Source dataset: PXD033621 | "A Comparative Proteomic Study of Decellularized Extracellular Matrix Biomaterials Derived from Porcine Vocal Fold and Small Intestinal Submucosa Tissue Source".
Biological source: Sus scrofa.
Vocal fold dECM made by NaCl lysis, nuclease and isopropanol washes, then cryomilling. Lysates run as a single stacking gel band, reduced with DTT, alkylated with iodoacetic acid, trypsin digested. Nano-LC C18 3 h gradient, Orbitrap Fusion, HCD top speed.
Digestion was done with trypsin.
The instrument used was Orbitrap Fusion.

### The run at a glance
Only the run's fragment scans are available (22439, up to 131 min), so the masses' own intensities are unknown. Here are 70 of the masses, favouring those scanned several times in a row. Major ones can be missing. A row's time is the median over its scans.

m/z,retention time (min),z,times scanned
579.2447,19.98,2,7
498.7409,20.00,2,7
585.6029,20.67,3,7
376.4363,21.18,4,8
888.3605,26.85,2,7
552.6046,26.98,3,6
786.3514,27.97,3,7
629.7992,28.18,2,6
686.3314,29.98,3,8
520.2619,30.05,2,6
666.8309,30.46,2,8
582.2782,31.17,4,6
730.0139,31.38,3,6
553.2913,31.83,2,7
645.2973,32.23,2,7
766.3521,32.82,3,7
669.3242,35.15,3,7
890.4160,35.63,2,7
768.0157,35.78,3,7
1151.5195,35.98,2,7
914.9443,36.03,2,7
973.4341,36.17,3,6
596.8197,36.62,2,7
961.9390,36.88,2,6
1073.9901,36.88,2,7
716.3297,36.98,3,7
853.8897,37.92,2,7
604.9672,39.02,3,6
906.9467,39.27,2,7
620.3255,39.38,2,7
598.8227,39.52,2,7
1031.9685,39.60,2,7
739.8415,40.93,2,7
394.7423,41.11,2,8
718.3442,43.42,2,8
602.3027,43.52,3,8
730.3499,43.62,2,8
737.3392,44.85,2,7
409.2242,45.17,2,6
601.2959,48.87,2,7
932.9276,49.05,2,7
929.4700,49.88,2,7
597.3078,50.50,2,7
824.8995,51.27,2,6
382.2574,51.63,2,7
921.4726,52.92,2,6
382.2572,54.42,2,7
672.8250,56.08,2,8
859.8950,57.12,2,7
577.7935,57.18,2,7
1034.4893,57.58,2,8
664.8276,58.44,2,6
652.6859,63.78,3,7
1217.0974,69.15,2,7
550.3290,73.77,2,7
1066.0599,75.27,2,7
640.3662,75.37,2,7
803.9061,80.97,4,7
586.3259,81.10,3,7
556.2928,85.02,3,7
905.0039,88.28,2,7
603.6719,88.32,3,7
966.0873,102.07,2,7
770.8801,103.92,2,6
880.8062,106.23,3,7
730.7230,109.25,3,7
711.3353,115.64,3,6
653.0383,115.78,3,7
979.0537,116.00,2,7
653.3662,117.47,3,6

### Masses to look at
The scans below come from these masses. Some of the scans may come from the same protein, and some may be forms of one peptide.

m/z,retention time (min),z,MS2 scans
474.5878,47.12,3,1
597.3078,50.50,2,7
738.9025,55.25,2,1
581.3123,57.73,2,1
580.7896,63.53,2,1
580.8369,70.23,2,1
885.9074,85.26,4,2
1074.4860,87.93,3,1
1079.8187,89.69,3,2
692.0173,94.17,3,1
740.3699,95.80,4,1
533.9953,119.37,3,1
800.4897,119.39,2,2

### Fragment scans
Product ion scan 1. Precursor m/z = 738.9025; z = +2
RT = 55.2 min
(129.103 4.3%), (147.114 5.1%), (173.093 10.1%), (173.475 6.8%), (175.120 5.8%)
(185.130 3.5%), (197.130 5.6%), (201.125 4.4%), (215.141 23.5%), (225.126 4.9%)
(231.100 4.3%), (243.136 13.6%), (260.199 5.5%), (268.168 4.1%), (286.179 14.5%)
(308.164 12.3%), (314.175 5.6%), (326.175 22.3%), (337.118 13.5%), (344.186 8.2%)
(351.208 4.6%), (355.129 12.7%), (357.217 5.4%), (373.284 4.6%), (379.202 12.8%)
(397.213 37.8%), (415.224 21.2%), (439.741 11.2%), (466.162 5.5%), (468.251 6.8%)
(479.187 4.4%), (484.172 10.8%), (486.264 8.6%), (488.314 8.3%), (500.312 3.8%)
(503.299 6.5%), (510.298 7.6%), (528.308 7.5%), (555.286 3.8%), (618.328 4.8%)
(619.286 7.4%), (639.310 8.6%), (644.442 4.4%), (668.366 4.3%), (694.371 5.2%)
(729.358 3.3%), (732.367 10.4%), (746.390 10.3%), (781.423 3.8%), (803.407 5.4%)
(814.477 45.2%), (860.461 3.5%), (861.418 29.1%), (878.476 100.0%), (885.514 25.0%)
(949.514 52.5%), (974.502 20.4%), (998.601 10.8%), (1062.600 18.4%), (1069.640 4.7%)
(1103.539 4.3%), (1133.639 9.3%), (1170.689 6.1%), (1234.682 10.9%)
ID: EITALAPSTM(+15.99)K(+58.01)IK
Conf.: 60%
Competing matches: ELTALAPSTM(+15.99)K(+58.01)IK (10%); another sequence or form (30%)
The I/L forms fit the peaks equally well.
Ions assigned under the best match: 147.114 y1, 260.199 y2, 781.423 y6, 878.476 y7, 439.741 y7 2+, 949.514 y8, 1062.600 y9, 1133.639 y10, 1234.682 y11, 243.136 b2, 344.186 b3, 415.224 b4, 528.308 b5, 129.103 y1-H2O, 814.477 y7-CH4SO, 860.461 y7-H2O, 885.514 y8-CH4SO, 998.601 y9-CH4SO, 1069.640 y10-CH4SO, 1170.689 y11-CH4SO, 225.126 b2-H2O, 326.175 b3-H2O, 397.213 b4-H2O, 510.298 b5-H2O, 215.141 a2, 500.312 a5, 173.093 internal-TA, 185.130 internal-AL, 268.168 internal-ITA-H2O, 286.179 internal-ITA, 357.217 internal-TALA, 619.286 internal-PSTM(+15.99)K(+58.01), 732.367 internal-PSTM(+15.99)K(+58.01)I

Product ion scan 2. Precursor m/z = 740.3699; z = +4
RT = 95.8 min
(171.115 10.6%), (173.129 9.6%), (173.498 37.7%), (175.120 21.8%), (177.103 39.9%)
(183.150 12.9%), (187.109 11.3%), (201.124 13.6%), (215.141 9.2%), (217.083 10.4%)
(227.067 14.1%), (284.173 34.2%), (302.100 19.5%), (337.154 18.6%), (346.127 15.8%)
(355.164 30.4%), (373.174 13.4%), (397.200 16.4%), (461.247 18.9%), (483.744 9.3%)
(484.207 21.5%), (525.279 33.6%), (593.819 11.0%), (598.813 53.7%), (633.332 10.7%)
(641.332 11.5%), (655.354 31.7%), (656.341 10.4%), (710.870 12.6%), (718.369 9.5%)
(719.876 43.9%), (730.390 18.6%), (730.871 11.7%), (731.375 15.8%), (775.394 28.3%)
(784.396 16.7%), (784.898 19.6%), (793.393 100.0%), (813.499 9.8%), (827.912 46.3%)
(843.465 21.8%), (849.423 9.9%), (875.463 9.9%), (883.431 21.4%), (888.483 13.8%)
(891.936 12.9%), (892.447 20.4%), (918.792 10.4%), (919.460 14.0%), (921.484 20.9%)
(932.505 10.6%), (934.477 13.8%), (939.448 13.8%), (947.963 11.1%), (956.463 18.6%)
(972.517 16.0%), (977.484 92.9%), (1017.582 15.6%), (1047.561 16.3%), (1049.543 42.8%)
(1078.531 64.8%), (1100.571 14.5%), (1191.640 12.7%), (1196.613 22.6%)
ID: GFPIKEDFLEQSEELFGAKP(+15.99)M(+15.99)SLTGR
Conf.: 70%
Competing matches: another sequence or form (30%)
Ions assigned: 175.120 y1, 793.393 y7, 397.200 y7 2+, 921.484 y8, 461.247 y8 2+, 1049.543 y10, 525.279 y10 2+, 1196.613 y11, 598.813 y11 2+, 655.354 y12 2+, 719.876 y13 2+, 784.396 y14 2+, 827.912 y15 2+, 891.936 y16 2+, 956.463 y17 2+, 918.792 y24 3+, 934.477 b8, 1047.561 b9, 710.870 y13-H2O 2+, 775.394 y14-H2O 2+, 883.431 y16-NH3 2+, 947.963 y17-NH3 2+, 177.103 a2, 173.129 internal-SL-CO, 201.124 internal-SL, 215.141 internal-LT, 217.083 internal-SE, 346.127 internal-SEE, 355.164 internal-KED-H2O, 373.174 internal-KED, 784.898 y14 2+ M+1

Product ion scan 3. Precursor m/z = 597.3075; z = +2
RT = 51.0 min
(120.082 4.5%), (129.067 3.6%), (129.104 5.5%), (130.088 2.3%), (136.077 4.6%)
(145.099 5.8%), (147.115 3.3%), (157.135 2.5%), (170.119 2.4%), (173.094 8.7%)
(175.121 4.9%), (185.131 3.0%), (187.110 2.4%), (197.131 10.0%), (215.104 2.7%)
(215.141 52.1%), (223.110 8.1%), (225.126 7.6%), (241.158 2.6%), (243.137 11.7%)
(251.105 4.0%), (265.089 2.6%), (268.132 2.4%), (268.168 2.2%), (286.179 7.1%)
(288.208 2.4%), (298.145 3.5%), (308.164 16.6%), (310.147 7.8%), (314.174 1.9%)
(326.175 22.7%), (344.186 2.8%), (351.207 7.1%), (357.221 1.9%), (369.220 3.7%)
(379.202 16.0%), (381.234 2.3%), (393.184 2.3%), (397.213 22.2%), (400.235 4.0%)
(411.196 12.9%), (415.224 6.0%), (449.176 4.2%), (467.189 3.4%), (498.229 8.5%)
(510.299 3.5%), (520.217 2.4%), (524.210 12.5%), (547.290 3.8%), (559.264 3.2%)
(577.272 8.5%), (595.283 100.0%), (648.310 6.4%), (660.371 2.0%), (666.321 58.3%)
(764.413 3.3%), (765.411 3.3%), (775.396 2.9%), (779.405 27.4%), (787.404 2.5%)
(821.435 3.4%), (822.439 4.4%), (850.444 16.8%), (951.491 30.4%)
ID: EITALAPSTM(+31.99)K
Conf.: 75%
Competing matches: ELTALAPSTM(+31.99)K (15%)
The I/L forms fit the peaks equally well.
Ions assigned under the best match: 147.115 y1, 310.147 y2, 411.196 y3, 498.229 y4, 595.283 y5, 298.145 y5 2+, 666.321 y6, 779.405 y7, 850.444 y8, 951.491 y9, 243.137 b2, 344.186 b3, 415.224 b4, 129.104 y1-H2O, 130.088 y1-NH3, 393.184 y3-H2O, 577.272 y5-H2O, 648.310 y6-H2O, 225.126 b2-H2O, 326.175 b3-H2O, 397.213 b4-H2O, 510.299 b5-H2O, 215.141 a2, 145.099 internal-TA-CO, 157.135 internal-AL-CO, 173.094 internal-TA, 185.131 internal-AL, 265.089 internal-TM(+31.99), 268.168 internal-ITA-H2O, 286.179 internal-ITA, 357.221 internal-TALA, 369.220 internal-LAPS, 449.176 internal-PSTM(+31.99)

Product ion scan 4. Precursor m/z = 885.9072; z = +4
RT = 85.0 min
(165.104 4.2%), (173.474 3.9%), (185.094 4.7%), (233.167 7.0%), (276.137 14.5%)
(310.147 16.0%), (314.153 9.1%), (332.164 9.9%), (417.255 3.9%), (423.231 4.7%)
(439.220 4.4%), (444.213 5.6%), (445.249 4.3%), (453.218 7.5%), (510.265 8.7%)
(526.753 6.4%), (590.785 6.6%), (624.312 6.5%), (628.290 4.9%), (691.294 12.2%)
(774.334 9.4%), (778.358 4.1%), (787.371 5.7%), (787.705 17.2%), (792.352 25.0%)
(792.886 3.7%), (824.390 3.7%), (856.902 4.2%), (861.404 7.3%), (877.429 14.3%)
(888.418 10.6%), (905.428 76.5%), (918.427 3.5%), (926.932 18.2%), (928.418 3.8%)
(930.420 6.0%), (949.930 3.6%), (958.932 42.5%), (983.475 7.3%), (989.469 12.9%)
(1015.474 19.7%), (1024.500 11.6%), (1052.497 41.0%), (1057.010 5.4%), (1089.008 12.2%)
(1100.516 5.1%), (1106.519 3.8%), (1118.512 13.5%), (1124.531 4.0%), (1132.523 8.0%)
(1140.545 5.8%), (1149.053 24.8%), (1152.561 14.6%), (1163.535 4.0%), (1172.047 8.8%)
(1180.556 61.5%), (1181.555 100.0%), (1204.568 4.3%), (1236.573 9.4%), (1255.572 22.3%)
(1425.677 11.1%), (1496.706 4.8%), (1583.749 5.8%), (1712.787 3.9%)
ID: FRC(+58.01)PETLFQPSFIGM(+15.99)ESAGIHETTYNSIM(+31.99)K
Conf.: 90%
Ions assigned: 310.147 y2, 423.231 y3, 510.265 y4, 624.312 y5, 787.371 y6, 888.418 y7, 989.469 y8, 1118.512 y9, 1255.572 y10, 628.290 y10 2+, 1425.677 y12, 1496.706 y13, 1583.749 y14, 1712.787 y15, 856.902 y15 2+, 930.420 y16 2+, 958.932 y17 2+, 1015.474 y18 2+, 1089.008 y19 2+, 1132.523 y20 2+, 787.705 y21 3+, 691.294 b5, 905.428 b7, 453.218 b7 2+, 1052.497 b8, 526.753 b8 2+, 1180.556 b9, 590.785 b9 2+, 926.932 y17-CH4SO 2+, 949.930 y17-H2O 2+, 983.475 y18-CH4SO 2+, 1057.010 y19-CH4SO 2+, 1172.047 y21-H2O 2+, 1236.573 y22-NH3 2+, 774.334 b6-H2O, 444.213 b7-H2O 2+, 1163.535 b9-NH3, 877.429 a7, 1024.500 a8, 1152.561 a9, 185.094 internal-PS, 276.137 internal-FQ, 314.153 internal-PSF-H2O, 332.164 internal-PSF, 445.249 internal-PSFI

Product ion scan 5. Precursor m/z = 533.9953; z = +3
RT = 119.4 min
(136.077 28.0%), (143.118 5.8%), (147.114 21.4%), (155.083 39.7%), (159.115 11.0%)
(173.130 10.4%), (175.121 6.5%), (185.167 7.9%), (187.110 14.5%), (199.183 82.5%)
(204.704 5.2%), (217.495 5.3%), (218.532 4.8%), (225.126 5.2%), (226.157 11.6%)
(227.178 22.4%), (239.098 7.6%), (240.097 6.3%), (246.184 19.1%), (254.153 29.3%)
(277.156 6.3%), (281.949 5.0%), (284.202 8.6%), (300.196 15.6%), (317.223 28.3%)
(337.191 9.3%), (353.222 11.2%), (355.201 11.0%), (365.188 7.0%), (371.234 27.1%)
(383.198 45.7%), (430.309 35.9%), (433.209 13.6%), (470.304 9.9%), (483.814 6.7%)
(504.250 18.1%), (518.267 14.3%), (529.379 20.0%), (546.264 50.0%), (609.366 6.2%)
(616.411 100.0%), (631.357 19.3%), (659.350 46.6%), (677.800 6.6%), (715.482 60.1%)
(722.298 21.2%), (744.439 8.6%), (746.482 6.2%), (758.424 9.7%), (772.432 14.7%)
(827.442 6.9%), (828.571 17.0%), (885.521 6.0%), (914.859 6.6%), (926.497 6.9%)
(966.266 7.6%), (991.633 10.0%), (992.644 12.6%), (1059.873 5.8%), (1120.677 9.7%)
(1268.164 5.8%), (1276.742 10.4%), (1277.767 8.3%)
ID: LLPGVEYLVSVIAVK
Conf.: 99%
Ions assigned: 147.114 y1, 246.184 y2, 317.223 y3, 159.115 y3 2+, 430.309 y4, 529.379 y5, 616.411 y6, 715.482 y7, 828.571 y8, 991.633 y9, 1120.677 y10, 227.178 b2, 609.366 b6, 772.432 b7, 885.521 b8, 300.196 y3-NH3, 199.183 a2, 744.439 a7, 155.083 internal-PG, 187.110 internal-VS, 254.153 internal-PGV, 284.202 internal-VIA, 371.234 internal-SVIA, 383.198 internal-PGVE, 546.264 internal-PGVEY, 659.350 internal-PGVEYL, 136.077 immonium Y

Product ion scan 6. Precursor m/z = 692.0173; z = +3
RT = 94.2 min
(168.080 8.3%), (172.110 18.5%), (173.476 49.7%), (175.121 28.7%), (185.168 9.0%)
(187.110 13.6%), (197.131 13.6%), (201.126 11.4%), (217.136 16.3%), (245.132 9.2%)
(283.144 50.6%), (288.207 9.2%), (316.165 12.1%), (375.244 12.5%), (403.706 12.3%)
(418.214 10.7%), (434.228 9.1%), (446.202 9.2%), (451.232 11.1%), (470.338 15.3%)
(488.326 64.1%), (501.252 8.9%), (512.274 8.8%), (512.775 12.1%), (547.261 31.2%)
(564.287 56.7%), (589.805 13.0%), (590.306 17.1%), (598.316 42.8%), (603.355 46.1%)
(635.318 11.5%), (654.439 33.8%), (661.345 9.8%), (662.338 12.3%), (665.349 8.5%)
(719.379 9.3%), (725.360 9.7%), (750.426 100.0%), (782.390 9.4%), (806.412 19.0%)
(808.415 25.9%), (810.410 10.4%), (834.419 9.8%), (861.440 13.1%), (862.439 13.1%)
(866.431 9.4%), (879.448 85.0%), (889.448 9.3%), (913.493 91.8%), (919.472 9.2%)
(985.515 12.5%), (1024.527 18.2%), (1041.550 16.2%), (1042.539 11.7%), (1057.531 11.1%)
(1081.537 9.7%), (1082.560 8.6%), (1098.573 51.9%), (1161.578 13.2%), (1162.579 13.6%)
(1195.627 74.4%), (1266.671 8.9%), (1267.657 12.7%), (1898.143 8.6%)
ID: KSSFNPFAPGQYFDLSIR
Conf.: 99%
Ions assigned: 175.121 y1, 288.207 y2, 375.244 y3, 488.326 y4, 603.355 y5, 750.426 y6, 913.493 y7, 1041.550 y8, 1098.573 y9, 1195.627 y10, 598.316 y10 2+, 1266.671 y11, 564.287 b5, 661.345 b6, 808.415 b7, 879.448 b8, 1161.578 b11, 1024.527 y8-NH3, 512.274 y8-H2O 2+, 1081.537 y9-NH3, 589.805 y10-NH3 2+, 547.261 b5-NH3, 861.440 b8-H2O, 201.126 internal-LS, 217.136 internal-PF-CO, 245.132 internal-PF, 283.144 internal-PGQ, 590.306 y10-NH3 2+ M+1, 862.439 b8-H2O M+1, 1162.579 b11 M+1

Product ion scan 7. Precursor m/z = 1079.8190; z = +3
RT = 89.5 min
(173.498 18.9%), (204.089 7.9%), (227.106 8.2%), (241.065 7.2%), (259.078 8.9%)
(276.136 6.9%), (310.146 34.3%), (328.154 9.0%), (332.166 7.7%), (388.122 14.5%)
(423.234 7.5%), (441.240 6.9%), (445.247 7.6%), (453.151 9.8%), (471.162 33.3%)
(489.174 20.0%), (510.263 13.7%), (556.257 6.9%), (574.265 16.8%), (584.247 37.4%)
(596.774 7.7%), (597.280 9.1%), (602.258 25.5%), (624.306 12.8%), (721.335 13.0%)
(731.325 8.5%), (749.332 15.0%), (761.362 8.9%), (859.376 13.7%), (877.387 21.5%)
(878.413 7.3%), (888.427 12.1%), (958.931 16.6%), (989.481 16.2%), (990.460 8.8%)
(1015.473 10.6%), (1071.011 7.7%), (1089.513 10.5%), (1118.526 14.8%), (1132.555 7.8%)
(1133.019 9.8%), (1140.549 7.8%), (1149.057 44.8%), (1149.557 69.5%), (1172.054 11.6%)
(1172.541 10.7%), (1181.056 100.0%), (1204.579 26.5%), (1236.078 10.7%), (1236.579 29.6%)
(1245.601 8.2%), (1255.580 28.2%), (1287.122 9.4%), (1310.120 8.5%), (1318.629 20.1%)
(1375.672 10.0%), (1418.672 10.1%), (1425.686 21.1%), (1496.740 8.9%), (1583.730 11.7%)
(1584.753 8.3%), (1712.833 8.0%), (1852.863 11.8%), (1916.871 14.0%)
Against scan 4, this peptide measures about 303.16 Da lighter. The peaks in common include scan 4's y7, y8, y9, y10, y12, y14, y17 2+ and y18 2+. Shifted by that mass: that scan's b5 to 388.122 (b3 here), b7 to 602.258 (b5 here), b8 to 749.332 (b6 here), b9 to 877.387 (b7 here).
ID: C(+58.01)PETLFQPSFIGM(+15.99)ESAGIHETTYNSIM(+31.99)K
Conf.: 90%
Ions assigned: 310.146 y2, 423.234 y3, 510.263 y4, 624.306 y5, 888.427 y7, 989.481 y8, 1118.526 y9, 1255.580 y10, 1425.686 y12, 1496.740 y13, 1583.730 y14, 1712.833 y15, 1916.871 y17, 958.931 y17 2+, 1015.473 y18 2+, 1181.056 y21 2+, 1318.629 y23 2+, 259.078 b2, 388.122 b3, 489.174 b4, 602.258 b5, 749.332 b6, 877.387 b7, 1852.863 y17-CH4SO, 1149.057 y21-CH4SO 2+, 1172.054 y21-H2O 2+, 1172.541 y21-NH3 2+, 1236.078 y22-H2O 2+, 1236.579 y22-NH3 2+, 1310.120 y23-NH3 2+, 241.065 b2-H2O, 471.162 b4-H2O, 584.247 b5-H2O, 731.325 b6-H2O, 859.376 b7-H2O, 574.265 a5, 721.335 a6, 227.106 internal-PE, 276.136 internal-FQ, 328.154 internal-PET, 332.166 internal-PSF, 441.240 internal-PETL, 445.247 internal-PSFI, 1149.557 y21-CH4SO 2+ M+1

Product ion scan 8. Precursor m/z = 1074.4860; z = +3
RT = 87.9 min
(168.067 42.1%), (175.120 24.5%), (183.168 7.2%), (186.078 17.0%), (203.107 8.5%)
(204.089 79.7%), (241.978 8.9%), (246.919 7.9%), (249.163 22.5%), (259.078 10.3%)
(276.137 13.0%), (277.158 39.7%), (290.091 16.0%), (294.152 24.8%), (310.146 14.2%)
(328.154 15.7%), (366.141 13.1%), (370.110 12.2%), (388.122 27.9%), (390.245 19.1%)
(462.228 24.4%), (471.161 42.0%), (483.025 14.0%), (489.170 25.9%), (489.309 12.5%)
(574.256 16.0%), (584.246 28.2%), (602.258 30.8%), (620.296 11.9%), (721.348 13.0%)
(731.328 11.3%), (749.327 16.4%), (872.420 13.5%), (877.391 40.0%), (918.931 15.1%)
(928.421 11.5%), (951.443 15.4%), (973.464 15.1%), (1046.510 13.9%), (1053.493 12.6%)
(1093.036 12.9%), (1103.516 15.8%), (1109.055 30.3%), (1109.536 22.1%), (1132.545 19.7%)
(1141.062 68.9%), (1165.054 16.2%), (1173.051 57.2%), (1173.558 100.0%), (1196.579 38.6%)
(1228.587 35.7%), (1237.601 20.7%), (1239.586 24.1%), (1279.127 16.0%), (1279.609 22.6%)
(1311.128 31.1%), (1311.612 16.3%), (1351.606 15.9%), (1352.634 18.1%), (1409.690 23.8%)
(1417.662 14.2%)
Compared with scan 7, this peptide measures about 16.00 Da lighter. Recurring here: that scan's b2, b3, b4, b5, b6 and b7. Moved by the same mass: that scan's y2 to 294.152, y7 to 872.420, y8 to 973.464, y10 to 1239.586, y12 to 1409.690.
ID: C(+58.01)PETLFQPSFIGM(+15.99)ESAGIHETTYNSIM(+15.99)K
Conf.: 90%
Ions assigned: 294.152 y2, 872.420 y7, 973.464 y8, 1239.586 y10, 620.296 y10 2+, 1409.690 y12, 1173.051 y21 2+, 259.078 b2, 388.122 b3, 489.170 b4, 602.258 b5, 749.327 b6, 877.391 b7, 1141.062 y21-CH4SO 2+, 1228.587 y22-NH3 2+, 370.110 b3-H2O, 471.161 b4-H2O, 584.246 b5-H2O, 731.328 b6-H2O, 310.146 internal-PET-H2O, 328.154 internal-PET, 1173.558 y21 2+ M+1

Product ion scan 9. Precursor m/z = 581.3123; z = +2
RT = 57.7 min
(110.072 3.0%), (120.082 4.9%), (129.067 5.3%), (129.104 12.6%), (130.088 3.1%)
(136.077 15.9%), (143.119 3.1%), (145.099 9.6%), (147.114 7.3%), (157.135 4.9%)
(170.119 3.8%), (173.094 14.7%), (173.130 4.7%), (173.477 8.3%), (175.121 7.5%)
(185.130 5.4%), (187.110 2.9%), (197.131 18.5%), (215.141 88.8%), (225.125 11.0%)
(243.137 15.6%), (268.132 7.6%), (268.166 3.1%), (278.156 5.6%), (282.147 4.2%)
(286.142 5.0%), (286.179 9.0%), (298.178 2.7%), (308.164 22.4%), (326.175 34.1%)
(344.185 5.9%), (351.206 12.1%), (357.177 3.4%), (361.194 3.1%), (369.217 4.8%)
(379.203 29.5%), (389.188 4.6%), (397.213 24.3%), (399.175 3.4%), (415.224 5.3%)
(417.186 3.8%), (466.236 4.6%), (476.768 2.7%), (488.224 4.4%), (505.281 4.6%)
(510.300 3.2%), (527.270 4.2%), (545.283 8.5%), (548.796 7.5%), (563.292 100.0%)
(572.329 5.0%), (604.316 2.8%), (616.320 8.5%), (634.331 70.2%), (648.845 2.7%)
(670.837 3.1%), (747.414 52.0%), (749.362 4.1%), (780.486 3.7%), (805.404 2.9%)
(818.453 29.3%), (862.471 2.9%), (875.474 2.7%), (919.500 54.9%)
ID: EITALAPSTMK
Conf.: 75%
Competing matches: ELTALAPSTMK (20%)
The I/L forms fit the peaks equally well.
Ions assigned under the best match: 147.114 y1, 278.156 y2, 379.203 y3, 466.236 y4, 563.292 y5, 282.147 y5 2+, 634.331 y6, 747.414 y7, 818.453 y8, 919.500 y9, 243.137 b2, 344.185 b3, 415.224 b4, 129.104 y1-H2O, 130.088 y1-NH3, 361.194 y3-H2O, 545.283 y5-H2O, 616.320 y6-H2O, 225.125 b2-H2O, 326.175 b3-H2O, 397.213 b4-H2O, 510.300 b5-H2O, 215.141 a2, 145.099 internal-TA-CO, 157.135 internal-AL-CO, 173.094 internal-TA, 185.130 internal-AL, 268.132 internal-PST-H2O, 268.166 internal-ITA-H2O, 286.142 internal-PST, 286.179 internal-ITA, 369.217 internal-LAPS, 417.186 internal-PSTM

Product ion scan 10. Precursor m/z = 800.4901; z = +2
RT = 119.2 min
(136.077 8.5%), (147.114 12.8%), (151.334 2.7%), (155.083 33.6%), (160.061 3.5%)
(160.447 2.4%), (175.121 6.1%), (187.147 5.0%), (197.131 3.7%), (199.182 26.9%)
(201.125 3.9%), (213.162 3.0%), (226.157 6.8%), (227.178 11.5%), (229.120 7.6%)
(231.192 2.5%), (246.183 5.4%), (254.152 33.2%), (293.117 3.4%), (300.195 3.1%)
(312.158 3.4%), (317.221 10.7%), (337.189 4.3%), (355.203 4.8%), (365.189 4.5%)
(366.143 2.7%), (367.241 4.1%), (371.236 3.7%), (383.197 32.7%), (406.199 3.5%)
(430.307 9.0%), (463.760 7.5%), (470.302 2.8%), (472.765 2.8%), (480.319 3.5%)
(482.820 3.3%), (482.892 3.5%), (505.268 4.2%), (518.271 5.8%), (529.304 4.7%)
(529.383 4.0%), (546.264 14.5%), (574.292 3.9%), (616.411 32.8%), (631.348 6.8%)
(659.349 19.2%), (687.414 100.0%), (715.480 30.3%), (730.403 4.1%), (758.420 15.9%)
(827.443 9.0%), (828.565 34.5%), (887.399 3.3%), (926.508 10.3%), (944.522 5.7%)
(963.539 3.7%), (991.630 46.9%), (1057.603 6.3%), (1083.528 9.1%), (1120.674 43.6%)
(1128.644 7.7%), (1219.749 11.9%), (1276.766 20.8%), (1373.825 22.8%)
Same neutral mass as scan 5, in a different charge state and at about the same time. Shared peaks include scan 5's y2, y3, y4, y6, y7, y8, y9 and y10.
ID: LLPGVEYLVSVIAVK
Conf.: 99%
Ions assigned: 147.114 y1, 246.183 y2, 317.221 y3, 430.307 y4, 616.411 y6, 715.480 y7, 828.565 y8, 991.630 y9, 1120.674 y10, 1219.749 y11, 1276.766 y12, 1373.825 y13, 687.414 y13 2+, 227.178 b2, 480.319 b5, 300.195 y3-NH3, 199.182 a2, 155.083 internal-PG, 201.125 internal-VE-CO, 213.162 internal-LV, 229.120 internal-VE, 254.152 internal-PGV, 293.117 internal-EY, 367.241 internal-LPGV, 371.236 internal-SVIA, 383.197 internal-PGVE, 406.199 internal-EYL, 505.268 internal-VEYL, 546.264 internal-PGVEY, 659.349 internal-PGVEYL, 136.077 immonium Y

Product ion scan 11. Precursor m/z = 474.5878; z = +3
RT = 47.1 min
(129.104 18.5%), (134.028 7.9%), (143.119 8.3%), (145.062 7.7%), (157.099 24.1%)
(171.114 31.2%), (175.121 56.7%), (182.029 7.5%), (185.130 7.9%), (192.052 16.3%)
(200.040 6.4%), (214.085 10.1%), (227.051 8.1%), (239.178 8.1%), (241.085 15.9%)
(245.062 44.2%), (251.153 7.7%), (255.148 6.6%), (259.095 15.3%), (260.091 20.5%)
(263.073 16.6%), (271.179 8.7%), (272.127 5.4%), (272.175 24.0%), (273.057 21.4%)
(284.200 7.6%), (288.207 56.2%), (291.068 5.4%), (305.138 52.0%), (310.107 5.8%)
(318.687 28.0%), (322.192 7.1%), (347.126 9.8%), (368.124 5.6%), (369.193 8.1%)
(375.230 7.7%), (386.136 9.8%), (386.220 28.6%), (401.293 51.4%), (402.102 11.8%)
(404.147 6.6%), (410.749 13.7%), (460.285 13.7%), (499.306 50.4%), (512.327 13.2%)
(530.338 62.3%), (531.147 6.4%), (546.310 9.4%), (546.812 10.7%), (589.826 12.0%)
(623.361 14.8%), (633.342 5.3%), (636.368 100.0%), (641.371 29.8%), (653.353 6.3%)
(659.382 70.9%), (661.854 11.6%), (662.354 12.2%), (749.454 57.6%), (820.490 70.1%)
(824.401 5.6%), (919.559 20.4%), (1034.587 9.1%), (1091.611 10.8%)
ID: VGSSGDVALHINPR
Conf.: 99%
Ions assigned: 175.121 y1, 272.175 y2, 386.220 y3, 499.306 y4, 636.368 y5, 318.687 y5 2+, 749.454 y6, 375.230 y6 2+, 820.490 y7, 410.749 y7 2+, 919.559 y8, 460.285 y8 2+, 1034.587 y9, 1091.611 y10, 546.310 y10 2+, 589.826 y11 2+, 633.342 y12 2+, 661.854 y13 2+, 157.099 b2, 255.148 y2-NH3, 369.193 y3-NH3, 129.104 a2, 143.119 internal-VA-CO, 145.062 internal-GS, 171.114 internal-VA, 185.130 internal-AL, 251.153 internal-LH, 260.091 internal-SGD, 272.127 internal-GDV, 284.200 internal-VAL, 322.192 internal-ALH, 347.126 internal-SSGD, 546.812 y10 2+ M+1, 662.354 y13 2+ M+1

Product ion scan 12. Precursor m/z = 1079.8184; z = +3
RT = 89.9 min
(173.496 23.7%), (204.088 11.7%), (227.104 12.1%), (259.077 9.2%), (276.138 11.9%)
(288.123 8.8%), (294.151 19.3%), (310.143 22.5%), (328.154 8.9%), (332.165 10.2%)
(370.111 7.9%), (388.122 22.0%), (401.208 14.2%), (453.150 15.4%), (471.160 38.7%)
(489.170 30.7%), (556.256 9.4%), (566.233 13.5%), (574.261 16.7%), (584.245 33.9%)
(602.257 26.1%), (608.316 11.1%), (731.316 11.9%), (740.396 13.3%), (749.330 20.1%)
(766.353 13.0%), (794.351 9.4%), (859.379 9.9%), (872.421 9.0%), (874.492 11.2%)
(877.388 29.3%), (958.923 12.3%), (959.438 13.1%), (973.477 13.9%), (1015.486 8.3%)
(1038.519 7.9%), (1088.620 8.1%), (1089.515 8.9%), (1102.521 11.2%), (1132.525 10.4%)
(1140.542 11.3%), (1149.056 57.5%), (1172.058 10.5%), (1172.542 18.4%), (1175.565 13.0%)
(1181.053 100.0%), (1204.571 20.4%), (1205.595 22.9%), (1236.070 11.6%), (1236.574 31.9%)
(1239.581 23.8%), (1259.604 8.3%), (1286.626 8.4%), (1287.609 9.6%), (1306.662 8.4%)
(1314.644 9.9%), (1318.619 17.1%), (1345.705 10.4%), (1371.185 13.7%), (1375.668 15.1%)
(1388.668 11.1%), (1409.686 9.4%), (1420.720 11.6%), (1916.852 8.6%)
Same precursor as scan 7 and at about the same time. A modification may sit on another residue here, which would move the fragments between the two sites. Shared peaks include scan 7's b3, b4, b5, b6, b7, y17, y21 2+ and y23 2+.
ID: C(+58.01)PETLFQPSFIGM(+31.99)ESAGIHETTYNSIM(+15.99)K
Conf.: 85%
Competing matches: another sequence or form (15%)
Ions assigned: 294.151 y2, 608.316 y5, 872.421 y7, 973.477 y8, 1102.521 y9, 1239.581 y10, 1409.686 y12, 1916.852 y17, 1132.525 y20 2+, 1181.053 y21 2+, 1318.619 y23 2+, 259.077 b2, 388.122 b3, 489.170 b4, 602.257 b5, 749.330 b6, 877.388 b7, 276.138 y2-H2O, 1038.519 y9-CH4SO, 1149.056 y21-CH4SO 2+, 1172.058 y21-H2O 2+, 1172.542 y21-NH3 2+, 1236.070 y22-H2O 2+, 1236.574 y22-NH3 2+, 1286.626 y23-CH4SO 2+, 370.111 b3-H2O, 471.160 b4-H2O, 584.245 b5-H2O, 731.316 b6-H2O, 859.379 b7-H2O, 574.261 a5, 227.104 internal-PE, 288.123 internal-ESA, 310.143 internal-PET-H2O, 328.154 internal-PET, 332.165 internal-PSF

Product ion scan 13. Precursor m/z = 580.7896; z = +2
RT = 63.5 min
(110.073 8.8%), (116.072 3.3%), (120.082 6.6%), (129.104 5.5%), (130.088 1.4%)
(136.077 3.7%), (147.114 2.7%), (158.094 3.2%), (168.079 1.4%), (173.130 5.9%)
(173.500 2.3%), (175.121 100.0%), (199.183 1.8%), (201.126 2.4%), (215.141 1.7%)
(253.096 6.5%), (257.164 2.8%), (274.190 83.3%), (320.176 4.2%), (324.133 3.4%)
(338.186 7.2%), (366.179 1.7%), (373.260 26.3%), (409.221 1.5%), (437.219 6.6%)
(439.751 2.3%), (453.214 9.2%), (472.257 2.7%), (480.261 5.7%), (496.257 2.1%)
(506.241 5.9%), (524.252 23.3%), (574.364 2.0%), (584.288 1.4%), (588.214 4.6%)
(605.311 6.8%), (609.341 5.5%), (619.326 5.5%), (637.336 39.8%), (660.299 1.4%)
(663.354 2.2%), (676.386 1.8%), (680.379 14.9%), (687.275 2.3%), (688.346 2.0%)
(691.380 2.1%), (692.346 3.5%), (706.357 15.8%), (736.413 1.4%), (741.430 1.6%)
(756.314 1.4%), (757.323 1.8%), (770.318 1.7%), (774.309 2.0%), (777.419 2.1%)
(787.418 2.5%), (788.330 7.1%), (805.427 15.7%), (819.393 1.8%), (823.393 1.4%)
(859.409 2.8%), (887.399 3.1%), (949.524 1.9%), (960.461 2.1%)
ID: SLHDALC(+47.98)VVR
Conf.: 80%
Competing matches: another sequence or form (20%)
Ions assigned: 175.121 y1, 274.190 y2, 373.260 y3, 960.461 y8, 201.126 b2, 338.186 b3, 453.214 b4, 524.252 b5, 637.336 b6, 788.330 b7, 887.399 b8, 158.094 y1-NH3, 257.164 y2-NH3, 320.176 b3-H2O, 506.241 b5-H2O, 619.326 b6-H2O, 770.318 b7-H2O, 173.130 a2, 496.257 a5, 609.341 a6, 859.409 a8, 253.096 internal-HD, 324.133 internal-HDA, 366.179 internal-LHD, 437.219 internal-LHDA, 110.073 immonium H

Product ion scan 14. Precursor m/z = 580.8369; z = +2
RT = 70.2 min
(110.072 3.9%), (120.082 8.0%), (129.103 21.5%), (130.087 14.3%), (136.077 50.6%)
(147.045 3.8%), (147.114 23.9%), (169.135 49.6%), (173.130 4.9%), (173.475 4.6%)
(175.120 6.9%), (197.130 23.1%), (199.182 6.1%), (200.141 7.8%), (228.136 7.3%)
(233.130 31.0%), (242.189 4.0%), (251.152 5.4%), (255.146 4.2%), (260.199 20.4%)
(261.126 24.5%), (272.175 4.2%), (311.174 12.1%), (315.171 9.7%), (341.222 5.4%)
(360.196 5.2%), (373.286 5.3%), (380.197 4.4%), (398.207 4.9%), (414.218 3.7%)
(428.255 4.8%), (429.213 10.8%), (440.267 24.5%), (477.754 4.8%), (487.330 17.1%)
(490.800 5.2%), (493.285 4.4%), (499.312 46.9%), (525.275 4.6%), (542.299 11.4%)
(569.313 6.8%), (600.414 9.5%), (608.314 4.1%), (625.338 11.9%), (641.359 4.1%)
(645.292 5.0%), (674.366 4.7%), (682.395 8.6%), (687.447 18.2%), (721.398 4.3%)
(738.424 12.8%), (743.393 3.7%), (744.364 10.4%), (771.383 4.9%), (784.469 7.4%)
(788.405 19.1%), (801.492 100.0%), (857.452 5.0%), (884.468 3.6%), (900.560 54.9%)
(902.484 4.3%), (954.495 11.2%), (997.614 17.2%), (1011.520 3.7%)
ID: YPVNSINILK
Conf.: 99%
Ions assigned: 147.114 y1, 260.199 y2, 373.286 y3, 487.330 y4, 600.414 y5, 687.447 y6, 801.492 y7, 900.560 y8, 997.614 y9, 499.312 y9 2+, 261.126 b2, 360.196 b3, 788.405 b7, 129.103 y1-H2O, 130.087 y1-NH3, 242.189 y2-H2O, 784.469 y7-NH3, 490.800 y9-NH3 2+, 771.383 b7-NH3, 884.468 b8-NH3, 233.130 a2, 169.135 internal-PV-CO, 197.130 internal-PV, 200.141 internal-IN-CO, 228.136 internal-IN, 311.174 internal-PVN, 315.171 internal-NSI, 341.222 internal-INI, 398.207 internal-PVNS, 428.255 internal-SINI, 429.213 internal-NSIN, 625.338 internal-PVNSIN, 136.077 immonium Y

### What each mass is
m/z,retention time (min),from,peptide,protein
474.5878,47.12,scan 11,VGSSGDVALHINPR,LGALS4
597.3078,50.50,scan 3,EITALAPSTM(+31.99)K (I or L uncertain),ACTA1 (or a close relative)
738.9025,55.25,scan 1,EITALAPSTM(+15.99)K(+58.01)IK (uncertain),"ACTA1 (or a close relative), if the peptide is right"
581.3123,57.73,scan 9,EITALAPSTMK (I or L uncertain),ACTA1 (or a close relative)
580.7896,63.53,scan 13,SLHDALC(+47.98)VVR (uncertain),"T-complex protein 1 subunit alpha (A0A8D1D132), if the peptide is right"
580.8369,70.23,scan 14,YPVNSINILK,T-complex protein 1 subunit alpha (A0A8D1D132)
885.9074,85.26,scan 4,FRC(+58.01)PETLFQPSFIGM(+15.99)ESAGIHETTYNSIM(+31.99)K,ACTA1
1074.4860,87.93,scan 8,C(+58.01)PETLFQPSFIGM(+15.99)ESAGIHETTYNSIM(+15.99)K,ACTA1
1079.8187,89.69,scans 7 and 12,C(+58.01)PETLFQPSFIGM(+15.99)ESAGIHETTYNSIM(+31.99)K,ACTA1
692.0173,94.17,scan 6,KSSFNPFAPGQYFDLSIR,LGALS4
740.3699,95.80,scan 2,GFPIKEDFLEQSEELFGAKP(+15.99)M(+15.99)SLTGR (uncertain),"SERPINF2, if the peptide is right"
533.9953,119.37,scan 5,LLPGVEYLVSVIAVK,TNC
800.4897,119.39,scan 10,LLPGVEYLVSVIAVK,TNC

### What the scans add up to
- Scans 3, 4, 7, 8, 9 and 12: 3 peptides of Actin, alpha skeletal muscle (ACTA1, P68137). These scans cover residues 257-286 and 318-328 of its 377 residues. 1 of the peptides could also come from a close relative. Scan 1 may belong here too.
- Scans 6 and 11: 2 peptides of Galectin-4 (LGALS4, Q29058). These scans cover residues 227-240 and 262-279 of its 323 residues.